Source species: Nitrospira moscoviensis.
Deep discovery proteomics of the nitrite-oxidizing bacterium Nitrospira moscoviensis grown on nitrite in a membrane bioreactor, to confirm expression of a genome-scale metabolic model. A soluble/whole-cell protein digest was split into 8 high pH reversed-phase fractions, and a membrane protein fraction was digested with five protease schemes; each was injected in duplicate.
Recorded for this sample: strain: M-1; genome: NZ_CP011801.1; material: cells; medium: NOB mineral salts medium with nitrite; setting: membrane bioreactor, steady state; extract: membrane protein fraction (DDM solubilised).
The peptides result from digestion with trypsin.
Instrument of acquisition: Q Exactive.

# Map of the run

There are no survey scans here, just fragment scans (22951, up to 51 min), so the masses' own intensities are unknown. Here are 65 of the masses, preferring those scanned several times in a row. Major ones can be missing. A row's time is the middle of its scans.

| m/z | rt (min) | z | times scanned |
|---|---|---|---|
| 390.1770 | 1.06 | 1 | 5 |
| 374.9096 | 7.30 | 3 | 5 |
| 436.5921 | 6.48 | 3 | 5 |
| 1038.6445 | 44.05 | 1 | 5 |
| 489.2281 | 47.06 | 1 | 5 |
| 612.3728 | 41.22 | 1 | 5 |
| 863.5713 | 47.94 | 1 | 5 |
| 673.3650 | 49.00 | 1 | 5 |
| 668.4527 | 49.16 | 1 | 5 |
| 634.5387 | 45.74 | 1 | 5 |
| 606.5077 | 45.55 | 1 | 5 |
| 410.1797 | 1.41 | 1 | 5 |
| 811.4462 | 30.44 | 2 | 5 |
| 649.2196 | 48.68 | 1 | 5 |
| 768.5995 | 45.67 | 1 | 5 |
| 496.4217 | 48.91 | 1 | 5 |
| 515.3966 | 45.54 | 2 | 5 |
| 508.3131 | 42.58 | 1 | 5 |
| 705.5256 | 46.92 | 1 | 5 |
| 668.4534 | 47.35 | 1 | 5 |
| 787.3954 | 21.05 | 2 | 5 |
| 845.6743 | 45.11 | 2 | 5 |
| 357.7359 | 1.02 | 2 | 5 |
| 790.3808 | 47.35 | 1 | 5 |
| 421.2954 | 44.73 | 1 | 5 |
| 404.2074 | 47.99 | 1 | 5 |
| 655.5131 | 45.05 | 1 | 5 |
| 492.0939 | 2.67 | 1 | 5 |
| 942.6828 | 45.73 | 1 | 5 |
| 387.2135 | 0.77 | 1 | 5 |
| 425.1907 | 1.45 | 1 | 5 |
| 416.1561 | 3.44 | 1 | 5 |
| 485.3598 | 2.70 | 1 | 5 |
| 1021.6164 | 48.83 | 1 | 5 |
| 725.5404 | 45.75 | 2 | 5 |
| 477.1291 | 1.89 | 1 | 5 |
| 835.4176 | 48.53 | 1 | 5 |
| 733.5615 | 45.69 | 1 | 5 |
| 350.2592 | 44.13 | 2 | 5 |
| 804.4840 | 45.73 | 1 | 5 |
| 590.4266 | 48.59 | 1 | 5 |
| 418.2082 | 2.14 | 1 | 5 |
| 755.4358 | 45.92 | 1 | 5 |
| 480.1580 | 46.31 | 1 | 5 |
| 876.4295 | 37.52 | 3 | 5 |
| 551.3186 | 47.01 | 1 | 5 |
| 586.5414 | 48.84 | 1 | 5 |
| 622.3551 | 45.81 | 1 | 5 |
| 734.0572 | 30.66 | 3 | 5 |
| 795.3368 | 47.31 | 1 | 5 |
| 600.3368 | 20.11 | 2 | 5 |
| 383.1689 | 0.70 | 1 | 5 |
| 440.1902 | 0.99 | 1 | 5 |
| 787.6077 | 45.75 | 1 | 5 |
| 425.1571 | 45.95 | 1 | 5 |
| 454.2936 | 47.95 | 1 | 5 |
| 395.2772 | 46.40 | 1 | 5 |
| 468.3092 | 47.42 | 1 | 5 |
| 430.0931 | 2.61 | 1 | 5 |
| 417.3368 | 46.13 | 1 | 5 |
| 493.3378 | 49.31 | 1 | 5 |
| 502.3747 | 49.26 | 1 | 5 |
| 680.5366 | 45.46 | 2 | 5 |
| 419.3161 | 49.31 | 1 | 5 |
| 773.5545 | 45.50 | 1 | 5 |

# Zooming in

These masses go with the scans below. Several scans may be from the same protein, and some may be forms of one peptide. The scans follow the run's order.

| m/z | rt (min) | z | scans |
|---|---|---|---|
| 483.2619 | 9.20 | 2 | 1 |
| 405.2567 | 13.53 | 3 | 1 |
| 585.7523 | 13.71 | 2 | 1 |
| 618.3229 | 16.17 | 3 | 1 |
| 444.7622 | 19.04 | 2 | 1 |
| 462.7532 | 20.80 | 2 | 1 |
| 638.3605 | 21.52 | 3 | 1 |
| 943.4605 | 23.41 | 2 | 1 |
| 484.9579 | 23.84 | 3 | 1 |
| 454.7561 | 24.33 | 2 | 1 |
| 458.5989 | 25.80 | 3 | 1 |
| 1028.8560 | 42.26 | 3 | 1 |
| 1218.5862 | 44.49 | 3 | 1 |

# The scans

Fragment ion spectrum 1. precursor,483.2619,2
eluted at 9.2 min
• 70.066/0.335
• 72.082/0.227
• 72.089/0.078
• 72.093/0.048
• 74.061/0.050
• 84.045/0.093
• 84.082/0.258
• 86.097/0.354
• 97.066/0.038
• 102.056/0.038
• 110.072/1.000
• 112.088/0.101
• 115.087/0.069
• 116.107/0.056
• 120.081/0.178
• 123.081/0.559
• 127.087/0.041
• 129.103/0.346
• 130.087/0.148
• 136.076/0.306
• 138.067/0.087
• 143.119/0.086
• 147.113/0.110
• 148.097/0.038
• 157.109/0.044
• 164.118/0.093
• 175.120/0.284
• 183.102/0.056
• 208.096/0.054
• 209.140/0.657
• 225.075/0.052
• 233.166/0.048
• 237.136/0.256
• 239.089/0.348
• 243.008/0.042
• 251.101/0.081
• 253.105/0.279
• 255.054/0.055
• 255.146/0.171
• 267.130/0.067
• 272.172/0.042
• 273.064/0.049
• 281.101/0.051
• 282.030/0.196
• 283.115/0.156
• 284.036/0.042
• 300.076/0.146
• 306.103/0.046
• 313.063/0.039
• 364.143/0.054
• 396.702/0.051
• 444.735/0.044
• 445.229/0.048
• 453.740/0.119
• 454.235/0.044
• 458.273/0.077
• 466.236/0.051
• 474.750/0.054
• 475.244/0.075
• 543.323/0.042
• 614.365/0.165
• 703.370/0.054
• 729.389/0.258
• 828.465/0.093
First choice: HVLGTGEPR [98%]
From: protein-glutamate O-methyltransferase (NITMOv2_3903, A0A0K2GH53)
Peaks accounted for:
  70.066 imm. P
  72.082 imm. V
  74.061 imm. T
  84.045 imm. E-H2O
  86.097 imm. L/I
  102.056 imm. E
  110.072 imm. H
  112.088 imm. R-NH3
  157.109 y1-H2O+
  175.120 y1+
  209.140 a2+
  237.136 b2+
  255.146 y2-NH3+
  272.172 y2+
  474.750 parent-NH3++
  729.389 y7+
  828.465 y8+

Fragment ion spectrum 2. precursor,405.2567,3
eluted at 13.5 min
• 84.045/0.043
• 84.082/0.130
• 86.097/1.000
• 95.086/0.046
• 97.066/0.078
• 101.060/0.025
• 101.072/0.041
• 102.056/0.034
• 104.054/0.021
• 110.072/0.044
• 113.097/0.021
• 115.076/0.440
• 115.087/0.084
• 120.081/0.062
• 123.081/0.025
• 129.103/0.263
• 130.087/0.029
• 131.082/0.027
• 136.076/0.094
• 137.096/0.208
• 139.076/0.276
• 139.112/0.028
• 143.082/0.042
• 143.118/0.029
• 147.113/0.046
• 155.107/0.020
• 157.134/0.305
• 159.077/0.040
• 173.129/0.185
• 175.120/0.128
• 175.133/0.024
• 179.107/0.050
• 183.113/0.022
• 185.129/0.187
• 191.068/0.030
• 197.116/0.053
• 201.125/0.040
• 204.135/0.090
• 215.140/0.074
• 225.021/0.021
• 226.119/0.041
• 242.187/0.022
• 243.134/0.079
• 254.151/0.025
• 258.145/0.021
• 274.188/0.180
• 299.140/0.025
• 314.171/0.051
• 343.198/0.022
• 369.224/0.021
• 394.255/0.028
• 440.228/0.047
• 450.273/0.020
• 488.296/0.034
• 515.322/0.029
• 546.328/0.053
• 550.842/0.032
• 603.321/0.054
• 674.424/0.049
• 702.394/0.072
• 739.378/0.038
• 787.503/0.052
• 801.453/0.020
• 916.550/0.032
First choice: IALELKDKVGK [99%]
From: Holliday junction branch migration complex subunit RuvA (ruvA, A0A0K2G854)
Peaks accounted for:
  84.045 imm. E-H2O
  84.082 imm. K-NH3
  86.097 imm. L/I
  102.056 imm. E
  129.103 y1-H2O+
  130.087 y1-NH3+
  147.113 y1+
  157.134 a2+
  185.129 b2+
  204.135 y2+
  314.171 internal-ALE
  343.198 internal-DKV
  394.255 y7++
  515.322 y9++
  546.328 y5+
  550.842 y10++
  674.424 y6+
  787.503 y7+
  916.550 y8+

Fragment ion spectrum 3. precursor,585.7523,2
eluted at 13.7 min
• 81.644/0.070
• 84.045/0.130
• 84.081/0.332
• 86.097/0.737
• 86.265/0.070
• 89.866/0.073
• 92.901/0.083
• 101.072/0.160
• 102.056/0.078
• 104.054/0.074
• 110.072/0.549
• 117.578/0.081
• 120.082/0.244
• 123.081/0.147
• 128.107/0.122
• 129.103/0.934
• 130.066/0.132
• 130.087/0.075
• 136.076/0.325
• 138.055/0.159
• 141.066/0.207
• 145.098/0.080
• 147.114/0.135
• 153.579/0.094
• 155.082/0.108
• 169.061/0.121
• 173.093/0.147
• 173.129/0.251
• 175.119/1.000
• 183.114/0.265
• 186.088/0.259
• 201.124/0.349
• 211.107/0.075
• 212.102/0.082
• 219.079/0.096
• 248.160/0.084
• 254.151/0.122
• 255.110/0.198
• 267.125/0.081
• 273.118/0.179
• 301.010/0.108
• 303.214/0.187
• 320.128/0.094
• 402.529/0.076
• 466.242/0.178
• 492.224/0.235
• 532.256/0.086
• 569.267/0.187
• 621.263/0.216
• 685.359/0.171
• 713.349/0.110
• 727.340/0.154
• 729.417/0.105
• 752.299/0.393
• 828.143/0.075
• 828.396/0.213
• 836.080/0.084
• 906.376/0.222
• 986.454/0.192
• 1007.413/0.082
First choice: VTAM[Oxidation]MEAMDR [98%]
From: Succinate dehydrogenase/fumarate reductase, Fe-S protein subunit (sdhB, A0A0K2GJ86)
Peaks accounted for:
  84.045 imm. E-H2O
  102.056 imm. E
  104.054 imm. M
  173.129 a2+
  175.119 y1+
  183.114 b2-H2O+
  201.124 b2+
  254.151 b3-H2O+
  273.118 y2-NH3+
  320.128 internal-TAM[Oxidation]
  492.224 y4+
  621.263 y5+
  752.299 y6+
  906.376 y8-CH4SO+

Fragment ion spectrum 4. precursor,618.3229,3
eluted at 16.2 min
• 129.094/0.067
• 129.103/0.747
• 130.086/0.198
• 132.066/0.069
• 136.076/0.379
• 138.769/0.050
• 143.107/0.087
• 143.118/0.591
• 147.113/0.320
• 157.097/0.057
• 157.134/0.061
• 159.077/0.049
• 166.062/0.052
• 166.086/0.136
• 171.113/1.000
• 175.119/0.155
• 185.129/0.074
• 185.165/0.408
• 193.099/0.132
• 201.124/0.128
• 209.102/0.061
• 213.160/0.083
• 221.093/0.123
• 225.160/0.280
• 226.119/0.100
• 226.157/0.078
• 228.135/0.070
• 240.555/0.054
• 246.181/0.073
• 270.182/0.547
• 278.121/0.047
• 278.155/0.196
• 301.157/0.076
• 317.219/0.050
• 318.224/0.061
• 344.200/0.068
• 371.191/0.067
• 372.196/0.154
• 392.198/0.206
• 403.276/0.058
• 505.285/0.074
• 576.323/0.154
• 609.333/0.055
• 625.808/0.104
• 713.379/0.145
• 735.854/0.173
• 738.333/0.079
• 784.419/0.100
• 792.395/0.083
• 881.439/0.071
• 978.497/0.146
First choice: VAVIGYGSQGHAHALNMK [99%]
From: Ketol-acid reductoisomerase (NADP(+)) (ilvC, A0A0K2G8M2)
Peaks accounted for:
  129.103 y1-H2O+
  130.086 y1-NH3+
  136.076 imm. Y
  143.118 a2+
  147.113 y1+
  157.134 internal-AL-CO
  171.113 b2+
  185.129 internal-AL
  185.165 internal-VI-CO
  193.099 internal-GY-CO
  209.102 internal-HA
  213.160 internal-VI
  221.093 internal-GY
  228.135 internal-LN
  270.182 b3+
  278.155 y2+
  392.198 y3+
  505.285 y4+
  576.323 y5+
  625.808 y12++
  713.379 y6+
  735.854 y14++
  784.419 y7+
  792.395 y15++
  978.497 y9+

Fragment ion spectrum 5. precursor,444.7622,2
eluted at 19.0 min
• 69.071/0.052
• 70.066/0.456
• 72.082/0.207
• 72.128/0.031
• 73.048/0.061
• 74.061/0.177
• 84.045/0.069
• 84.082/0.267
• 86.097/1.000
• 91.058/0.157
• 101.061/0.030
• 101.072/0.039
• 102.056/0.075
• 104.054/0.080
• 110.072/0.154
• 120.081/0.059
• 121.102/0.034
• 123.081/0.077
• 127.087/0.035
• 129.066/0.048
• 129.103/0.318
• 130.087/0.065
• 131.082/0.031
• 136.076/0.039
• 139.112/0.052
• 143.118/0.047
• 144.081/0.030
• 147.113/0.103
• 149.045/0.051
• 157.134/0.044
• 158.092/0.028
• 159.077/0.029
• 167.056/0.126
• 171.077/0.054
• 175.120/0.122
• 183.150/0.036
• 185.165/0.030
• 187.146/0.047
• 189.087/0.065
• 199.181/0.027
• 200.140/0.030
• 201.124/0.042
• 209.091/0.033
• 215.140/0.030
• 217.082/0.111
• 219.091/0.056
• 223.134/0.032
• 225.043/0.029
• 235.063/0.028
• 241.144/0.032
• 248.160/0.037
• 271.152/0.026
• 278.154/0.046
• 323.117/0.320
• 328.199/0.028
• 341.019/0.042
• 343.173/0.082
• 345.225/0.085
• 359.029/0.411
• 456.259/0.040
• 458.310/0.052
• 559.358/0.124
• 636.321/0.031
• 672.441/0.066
First choice: TDITIGIR [99%]
From: Sulfatase-modifying factor enzyme-like domain-containing protein (NITMOv2_3647, A0A0K2GGS3)
Peaks accounted for:
  74.061 a1+
  86.097 imm. L/I
  158.092 y1-NH3+
  175.120 y1+
  189.087 a2+
  217.082 b2+
  328.199 y3-NH3+
  345.225 y3+
  458.310 y4+
  559.358 y5+
  672.441 y6+

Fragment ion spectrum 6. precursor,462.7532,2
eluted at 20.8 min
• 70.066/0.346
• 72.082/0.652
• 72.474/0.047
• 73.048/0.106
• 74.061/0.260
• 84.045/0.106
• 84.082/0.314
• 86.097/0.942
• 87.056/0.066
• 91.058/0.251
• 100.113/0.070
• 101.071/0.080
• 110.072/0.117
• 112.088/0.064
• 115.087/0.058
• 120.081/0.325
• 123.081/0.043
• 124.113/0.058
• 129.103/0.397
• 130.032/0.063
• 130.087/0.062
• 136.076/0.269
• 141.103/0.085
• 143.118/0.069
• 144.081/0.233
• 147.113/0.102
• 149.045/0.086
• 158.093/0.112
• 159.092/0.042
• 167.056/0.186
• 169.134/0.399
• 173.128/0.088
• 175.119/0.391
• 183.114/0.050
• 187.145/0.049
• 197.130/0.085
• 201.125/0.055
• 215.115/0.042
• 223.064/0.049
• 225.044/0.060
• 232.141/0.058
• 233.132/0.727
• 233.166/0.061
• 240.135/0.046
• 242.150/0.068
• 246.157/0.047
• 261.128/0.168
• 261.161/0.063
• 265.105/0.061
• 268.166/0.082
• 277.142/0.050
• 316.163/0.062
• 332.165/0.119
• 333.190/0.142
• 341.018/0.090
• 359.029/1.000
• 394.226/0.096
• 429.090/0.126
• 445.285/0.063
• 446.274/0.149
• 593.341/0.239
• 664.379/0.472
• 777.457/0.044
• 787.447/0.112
First choice: M[Oxidation]IAFLTGR [99%]
From: Holliday junction branch migration complex subunit RuvA (ruvA, A0A0K2G854)
Peaks accounted for:
  74.061 imm. T
  86.097 imm. L/I
  112.088 imm. R-NH3
  120.081 imm. F
  158.093 y1-NH3+
  175.119 y1+
  197.130 b2-CH4SO+
  215.115 y2-NH3+
  232.141 y2+
  233.132 a2+
  261.128 b2+
  268.166 b3-CH4SO+
  316.163 y3-NH3+
  332.165 b3+
  333.190 y3+
  445.285 internal-IAFL
  446.274 y4+
  593.341 y5+
  664.379 y6+
  777.457 y7+

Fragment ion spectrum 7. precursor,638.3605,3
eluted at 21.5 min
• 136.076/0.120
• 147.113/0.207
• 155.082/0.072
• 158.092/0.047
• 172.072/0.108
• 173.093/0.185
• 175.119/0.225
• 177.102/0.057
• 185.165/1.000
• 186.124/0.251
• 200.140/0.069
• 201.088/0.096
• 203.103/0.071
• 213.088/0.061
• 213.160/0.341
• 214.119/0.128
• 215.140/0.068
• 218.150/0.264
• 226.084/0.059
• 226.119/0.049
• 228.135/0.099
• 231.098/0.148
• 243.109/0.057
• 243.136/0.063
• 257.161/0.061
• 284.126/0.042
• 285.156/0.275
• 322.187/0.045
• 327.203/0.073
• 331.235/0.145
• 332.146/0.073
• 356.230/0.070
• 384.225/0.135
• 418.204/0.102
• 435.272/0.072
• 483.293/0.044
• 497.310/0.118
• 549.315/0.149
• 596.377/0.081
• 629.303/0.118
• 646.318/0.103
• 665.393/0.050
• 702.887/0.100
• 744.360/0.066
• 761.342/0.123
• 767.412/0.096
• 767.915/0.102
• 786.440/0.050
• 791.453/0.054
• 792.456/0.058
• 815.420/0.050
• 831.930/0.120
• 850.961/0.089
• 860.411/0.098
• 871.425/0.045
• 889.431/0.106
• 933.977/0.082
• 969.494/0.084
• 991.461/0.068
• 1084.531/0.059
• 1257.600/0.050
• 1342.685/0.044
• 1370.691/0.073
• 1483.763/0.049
First choice: VLENQANRPVYNALLAK [90%]
From: Ketol-acid reductoisomerase (NADP(+)) (ilvC, A0A0K2G8M2)
Peaks accounted for:
  136.076 imm. Y
  147.113 y1+
  185.165 a2+
  200.140 y2-H2O+
  213.160 b2+
  218.150 y2+
  331.235 y3+
  665.393 y12++
  786.440 y14++
  792.456 y7+
  850.961 y15++

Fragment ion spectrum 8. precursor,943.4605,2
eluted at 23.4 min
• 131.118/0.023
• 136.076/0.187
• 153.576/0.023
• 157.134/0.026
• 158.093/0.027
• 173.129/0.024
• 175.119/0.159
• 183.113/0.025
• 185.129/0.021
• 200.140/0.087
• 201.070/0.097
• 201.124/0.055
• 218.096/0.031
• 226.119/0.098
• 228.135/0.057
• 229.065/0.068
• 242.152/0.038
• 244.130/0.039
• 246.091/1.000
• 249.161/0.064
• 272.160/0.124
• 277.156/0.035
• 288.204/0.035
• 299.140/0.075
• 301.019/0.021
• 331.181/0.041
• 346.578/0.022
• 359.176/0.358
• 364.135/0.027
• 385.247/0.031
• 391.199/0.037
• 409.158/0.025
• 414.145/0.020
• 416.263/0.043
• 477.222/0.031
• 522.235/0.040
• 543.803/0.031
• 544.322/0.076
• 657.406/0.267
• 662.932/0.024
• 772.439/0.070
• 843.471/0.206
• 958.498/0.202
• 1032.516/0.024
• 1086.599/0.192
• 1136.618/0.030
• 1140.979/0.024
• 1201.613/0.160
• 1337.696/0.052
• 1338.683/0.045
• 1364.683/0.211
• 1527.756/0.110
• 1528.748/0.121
First choice: MNIYYDKDADIQQIR [99%]
From: Ketol-acid reductoisomerase (NADP(+)) (ilvC, A0A0K2G8M2)
Peaks accounted for:
  136.076 imm. Y
  158.093 y1-NH3+
  175.119 y1+
  200.140 internal-NI-CO
  218.096 a2+
  228.135 internal-NI
  229.065 b2-NH3+
  242.152 internal-IQ
  244.130 internal-DK
  246.091 b2+
  249.161 internal-IY-CO
  277.156 internal-IY
  288.204 y2+
  331.181 a3+
  359.176 b3+
  391.199 internal-NIY
  416.263 y3+
  522.235 b4+
  543.803 y9++
  544.322 y4+
  657.406 y5+
  772.439 y6+
  843.471 y7+
  958.498 y8+
  1086.599 y9+
  1201.613 y10+
  1364.683 y11+
  1527.756 y12+
  1528.748 y12+ iso1

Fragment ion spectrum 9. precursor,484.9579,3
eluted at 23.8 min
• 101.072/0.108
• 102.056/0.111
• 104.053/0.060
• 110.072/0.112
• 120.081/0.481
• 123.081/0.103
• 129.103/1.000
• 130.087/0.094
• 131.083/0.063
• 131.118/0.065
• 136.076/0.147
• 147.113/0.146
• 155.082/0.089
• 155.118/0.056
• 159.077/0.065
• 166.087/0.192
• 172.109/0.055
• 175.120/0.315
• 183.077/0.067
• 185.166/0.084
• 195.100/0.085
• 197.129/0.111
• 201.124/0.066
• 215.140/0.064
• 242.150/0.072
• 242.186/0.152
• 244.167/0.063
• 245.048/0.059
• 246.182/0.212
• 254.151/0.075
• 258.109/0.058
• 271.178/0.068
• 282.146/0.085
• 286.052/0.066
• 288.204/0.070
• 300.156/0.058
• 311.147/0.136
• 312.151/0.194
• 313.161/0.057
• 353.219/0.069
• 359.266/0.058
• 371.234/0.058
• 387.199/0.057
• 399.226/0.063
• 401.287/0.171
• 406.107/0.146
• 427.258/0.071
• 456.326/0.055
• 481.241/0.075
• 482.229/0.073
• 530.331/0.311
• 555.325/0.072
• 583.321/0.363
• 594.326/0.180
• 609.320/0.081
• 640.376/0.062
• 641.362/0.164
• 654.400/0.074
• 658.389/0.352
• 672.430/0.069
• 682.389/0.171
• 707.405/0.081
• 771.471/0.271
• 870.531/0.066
First choice: KSNGPVVLQELIR [99%]
From: Holliday junction branch migration complex subunit RuvA (ruvA, A0A0K2G854)
Peaks accounted for:
  101.072 imm. Q
  102.056 imm. E
  175.120 y1+
  254.151 internal-GPV
  271.178 y2-NH3+
  288.204 y2+
  353.219 internal-GPVV
  387.199 b4+
  401.287 y3+
  427.258 y7-NH3++
  530.331 y4+
  555.325 a6+
  583.321 b6+
  640.376 y5-H2O+
  641.362 y5-NH3+
  658.389 y5+
  682.389 b7+
  771.471 y6+

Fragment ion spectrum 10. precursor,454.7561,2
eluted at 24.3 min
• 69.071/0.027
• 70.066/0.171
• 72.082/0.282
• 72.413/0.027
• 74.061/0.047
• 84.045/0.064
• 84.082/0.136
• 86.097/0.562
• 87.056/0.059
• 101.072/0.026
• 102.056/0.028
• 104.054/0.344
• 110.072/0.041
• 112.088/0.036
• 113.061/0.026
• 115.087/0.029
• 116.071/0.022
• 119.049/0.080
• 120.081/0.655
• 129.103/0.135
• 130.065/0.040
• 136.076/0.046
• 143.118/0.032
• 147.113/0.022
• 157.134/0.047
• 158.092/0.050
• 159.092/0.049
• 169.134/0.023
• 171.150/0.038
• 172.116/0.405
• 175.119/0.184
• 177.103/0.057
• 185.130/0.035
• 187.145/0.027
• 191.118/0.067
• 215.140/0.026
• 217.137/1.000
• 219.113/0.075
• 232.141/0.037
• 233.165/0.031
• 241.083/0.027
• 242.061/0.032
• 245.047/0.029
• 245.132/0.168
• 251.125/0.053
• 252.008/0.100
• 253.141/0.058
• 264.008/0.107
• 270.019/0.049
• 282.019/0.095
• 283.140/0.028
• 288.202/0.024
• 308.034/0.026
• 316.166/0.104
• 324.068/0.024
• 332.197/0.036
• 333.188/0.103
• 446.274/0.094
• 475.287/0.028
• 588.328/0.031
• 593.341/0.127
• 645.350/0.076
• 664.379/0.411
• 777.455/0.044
Compared with scan 6, this peptide measures about 15.99 Da lighter. Shared peaks include that scan's y1+, y2+, y3+, y4+, y5+ and y6+. Moved by the same mass: that scan's b2+ to 245.132, b3+ to 316.166.
First choice: MIAFLTGR [99%]
From: Holliday junction branch migration complex subunit RuvA (ruvA, A0A0K2G854)
Peaks accounted for:
  74.061 imm. T
  86.097 imm. L/I
  104.054 imm. M
  112.088 imm. R-NH3
  120.081 imm. F
  157.134 internal-IA-CO
  158.092 y1-NH3+
  175.119 y1+
  185.130 internal-IA
  187.145 internal-LT-CO
  191.118 internal-AF-CO
  215.140 internal-LT
  217.137 a2+
  219.113 internal-AF
  232.141 y2+
  245.132 b2+
  316.166 b3+
  332.197 internal-IAF
  333.188 y3+
  446.274 y4+
  593.341 y5+
  664.379 y6+

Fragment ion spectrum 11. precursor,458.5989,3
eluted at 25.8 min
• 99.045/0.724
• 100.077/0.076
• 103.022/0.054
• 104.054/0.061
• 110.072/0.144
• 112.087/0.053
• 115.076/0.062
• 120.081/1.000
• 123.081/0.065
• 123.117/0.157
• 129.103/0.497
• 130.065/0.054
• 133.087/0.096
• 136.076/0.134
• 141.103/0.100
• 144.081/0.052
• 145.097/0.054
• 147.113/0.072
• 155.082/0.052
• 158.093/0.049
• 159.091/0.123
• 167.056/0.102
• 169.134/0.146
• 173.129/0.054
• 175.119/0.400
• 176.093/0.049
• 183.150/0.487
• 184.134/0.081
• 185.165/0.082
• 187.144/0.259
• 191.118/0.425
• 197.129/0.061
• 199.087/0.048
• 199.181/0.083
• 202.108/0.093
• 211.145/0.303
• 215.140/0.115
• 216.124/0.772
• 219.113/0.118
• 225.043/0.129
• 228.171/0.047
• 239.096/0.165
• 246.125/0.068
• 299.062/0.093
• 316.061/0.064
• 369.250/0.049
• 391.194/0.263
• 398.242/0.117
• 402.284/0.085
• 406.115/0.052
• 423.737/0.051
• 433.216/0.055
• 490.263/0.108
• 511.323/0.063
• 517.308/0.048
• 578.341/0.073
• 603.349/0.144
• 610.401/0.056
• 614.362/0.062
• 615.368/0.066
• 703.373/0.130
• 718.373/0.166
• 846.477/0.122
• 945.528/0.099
First choice: AFPIVKDLVTDR [99%]
From: Succinate dehydrogenase/fumarate reductase, Fe-S protein subunit (sdhB, A0A0K2GJ86)
Peaks accounted for:
  112.087 imm. R-NH3
  120.081 imm. F
  158.093 y1-NH3+
  175.119 y1+
  191.118 a2+
  219.113 b2+
  391.194 y3+
  423.737 y7++
  490.263 y4+
  578.341 y10++
  603.349 y5+
  718.373 y6+
  846.477 y7+
  945.528 y8+

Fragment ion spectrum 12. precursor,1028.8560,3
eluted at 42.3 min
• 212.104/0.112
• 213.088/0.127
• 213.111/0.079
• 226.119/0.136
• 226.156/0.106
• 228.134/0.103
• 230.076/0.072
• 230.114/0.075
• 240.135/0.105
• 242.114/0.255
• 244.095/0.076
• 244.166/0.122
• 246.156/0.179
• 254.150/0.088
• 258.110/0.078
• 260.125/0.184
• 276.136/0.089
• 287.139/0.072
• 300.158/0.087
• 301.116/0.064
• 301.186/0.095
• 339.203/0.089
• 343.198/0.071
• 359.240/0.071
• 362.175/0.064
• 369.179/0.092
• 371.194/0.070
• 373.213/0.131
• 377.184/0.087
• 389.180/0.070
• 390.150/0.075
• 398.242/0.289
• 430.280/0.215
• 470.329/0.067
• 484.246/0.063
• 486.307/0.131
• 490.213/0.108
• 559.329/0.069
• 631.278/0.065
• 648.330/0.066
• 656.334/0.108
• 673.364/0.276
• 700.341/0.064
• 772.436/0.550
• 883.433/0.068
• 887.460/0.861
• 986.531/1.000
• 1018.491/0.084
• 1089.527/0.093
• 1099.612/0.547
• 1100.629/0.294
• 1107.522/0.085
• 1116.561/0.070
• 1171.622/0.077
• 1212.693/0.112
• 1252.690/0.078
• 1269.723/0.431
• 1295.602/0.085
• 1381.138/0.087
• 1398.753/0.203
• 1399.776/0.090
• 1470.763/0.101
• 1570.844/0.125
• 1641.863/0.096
First choice: TSALFQSATEAMGFATAEGLLVDVNEALAR as its M+1 isotope [99%]
From: protein-glutamate O-methyltransferase (NITMOv2_3903, A0A0K2GH53)
Peaks accounted for:
  242.114 b3-H2O+
  244.095 internal-NE
  246.156 y2+
  258.110 internal-AEG
  260.125 b3+
  276.136 internal-FQ
  300.158 internal-EGL
  359.240 y3+
  371.194 internal-AEGL
  373.213 b4+
  377.184 internal-GFAT
  430.280 y4+
  559.329 y5+
  648.330 b6+
  656.334 y6-NH3+
  673.364 y6+
  772.436 y7+
  887.460 y8+
  986.531 y9+
  1018.491 b10-H2O+
  1089.527 b11-H2O+
  1099.612 y10+
  1107.522 b11+
  1212.693 y11+
  1252.690 y12-NH3+
  1269.723 y12+
  1295.602 b13+
  1398.753 y13+
  1570.844 y15+
  1641.863 y16+

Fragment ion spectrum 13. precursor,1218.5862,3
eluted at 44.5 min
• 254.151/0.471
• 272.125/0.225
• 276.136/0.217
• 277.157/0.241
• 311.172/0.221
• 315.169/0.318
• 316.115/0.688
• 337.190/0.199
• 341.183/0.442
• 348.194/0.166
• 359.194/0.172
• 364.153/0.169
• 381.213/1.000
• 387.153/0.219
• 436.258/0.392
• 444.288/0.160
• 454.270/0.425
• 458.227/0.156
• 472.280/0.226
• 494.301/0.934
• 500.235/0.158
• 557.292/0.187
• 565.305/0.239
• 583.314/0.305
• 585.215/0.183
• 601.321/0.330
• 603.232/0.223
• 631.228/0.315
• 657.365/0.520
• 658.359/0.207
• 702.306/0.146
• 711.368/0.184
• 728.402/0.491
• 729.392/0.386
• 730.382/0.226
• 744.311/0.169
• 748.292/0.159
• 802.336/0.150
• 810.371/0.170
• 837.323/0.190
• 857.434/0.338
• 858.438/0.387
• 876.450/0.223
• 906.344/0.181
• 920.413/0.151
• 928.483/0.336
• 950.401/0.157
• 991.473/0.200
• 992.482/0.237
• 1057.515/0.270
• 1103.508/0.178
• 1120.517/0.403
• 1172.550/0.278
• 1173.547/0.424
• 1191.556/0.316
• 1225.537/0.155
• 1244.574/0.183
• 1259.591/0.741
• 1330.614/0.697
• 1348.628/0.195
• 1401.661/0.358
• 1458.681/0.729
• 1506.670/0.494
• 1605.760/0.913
First choice: ATVSLEQFDEAAEDLISQVFGAASDEAEAYLYAK as its M+2 isotope [98%]
From: CBS domain-containing protein (NITMOv2_1283, A0A0K2G9R5)
Peaks accounted for:
  254.151 b3-H2O+
  272.125 internal-EAA
  276.136 internal-QF
  277.157 internal-YL
  315.169 internal-SQV
  316.115 internal-DEA
  341.183 b4-H2O+
  348.194 internal-AYL
  359.194 b4+
  364.153 internal-EAY
  381.213 y3+
  387.153 internal-DEAA
  454.270 b5-H2O+
  458.227 internal-SLEQ
  472.280 b5+
  494.301 y4+
  583.314 b6-H2O+
  601.321 b6+
  657.365 y5+
  711.368 b7-H2O+
  728.402 y6+
  729.392 b7+
  857.434 y7+
  858.438 b8-H2O+
  876.450 b8+
  928.483 y8+
  991.473 b9+
  992.482 b9+ iso1
  1057.515 y9+
  1103.508 b10-NH3+
  1120.517 b10+
  1172.550 y10+
  1173.547 b11-H2O+
  1191.556 b11+
  1244.574 b12-H2O+
  1259.591 y11+
  1330.614 y12+
  1401.661 y13+
  1458.681 y14+
  1506.670 b14+
  1605.760 y15+

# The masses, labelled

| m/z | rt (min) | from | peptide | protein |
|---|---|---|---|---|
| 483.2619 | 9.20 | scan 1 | HVLGTGEPR | protein-glutamate O-methyltransferase (A0A0K2GH53) |
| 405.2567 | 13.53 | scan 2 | IALELKDKVGK | ruvA |
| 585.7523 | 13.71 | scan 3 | VTAM[Oxidation]MEAMDR | sdhB |
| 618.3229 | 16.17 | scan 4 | VAVIGYGSQGHAHALNMK | ilvC |
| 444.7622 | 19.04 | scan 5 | TDITIGIR | Sulfatase-modifying factor enzyme-like domain-containing protein (A0A0K2GGS3) |
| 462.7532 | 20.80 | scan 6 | M[Oxidation]IAFLTGR | ruvA |
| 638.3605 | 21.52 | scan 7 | VLENQANRPVYNALLAK | ilvC |
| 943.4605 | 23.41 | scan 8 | MNIYYDKDADIQQIR | ilvC |
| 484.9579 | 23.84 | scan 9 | KSNGPVVLQELIR | ruvA |
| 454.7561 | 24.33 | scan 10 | MIAFLTGR | ruvA |
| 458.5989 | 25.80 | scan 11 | AFPIVKDLVTDR | sdhB |
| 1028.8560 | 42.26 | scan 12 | TSALFQSATEAMGFATAEGLLVDVNEALAR as its M+1 isotope | protein-glutamate O-methyltransferase (A0A0K2GH53) |
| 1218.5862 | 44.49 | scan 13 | ATVSLEQFDEAAEDLISQVFGAASDEAEAYLYAK as its M+2 isotope | CBS domain-containing protein (A0A0K2G9R5) |

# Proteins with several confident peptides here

- Scans 1 and 12: 2 peptides of protein-glutamate O-methyltransferase (NITMOv2_3903, A0A0K2GH53). These scans cover residues 1001-1030 and 1063-1071 of its 1116 residues.
- Scans 2, 6, 9 and 10: 3 peptides of Holliday junction branch migration complex subunit RuvA (ruvA, A0A0K2G854). These scans cover residues 1-8, 124-134 and 181-193 of its 202 residues.
- Scans 3 and 11: 2 peptides of Succinate dehydrogenase/fumarate reductase, Fe-S protein subunit (sdhB, A0A0K2GJ86). These scans cover residues 106-117 and 199-208 of its 262 residues.
- Scans 4, 7 and 8: 3 peptides of Ketol-acid reductoisomerase (NADP(+)) (ilvC, A0A0K2G8M2). These scans cover residues 1-15, 19-36 and 290-306 of its 337 residues.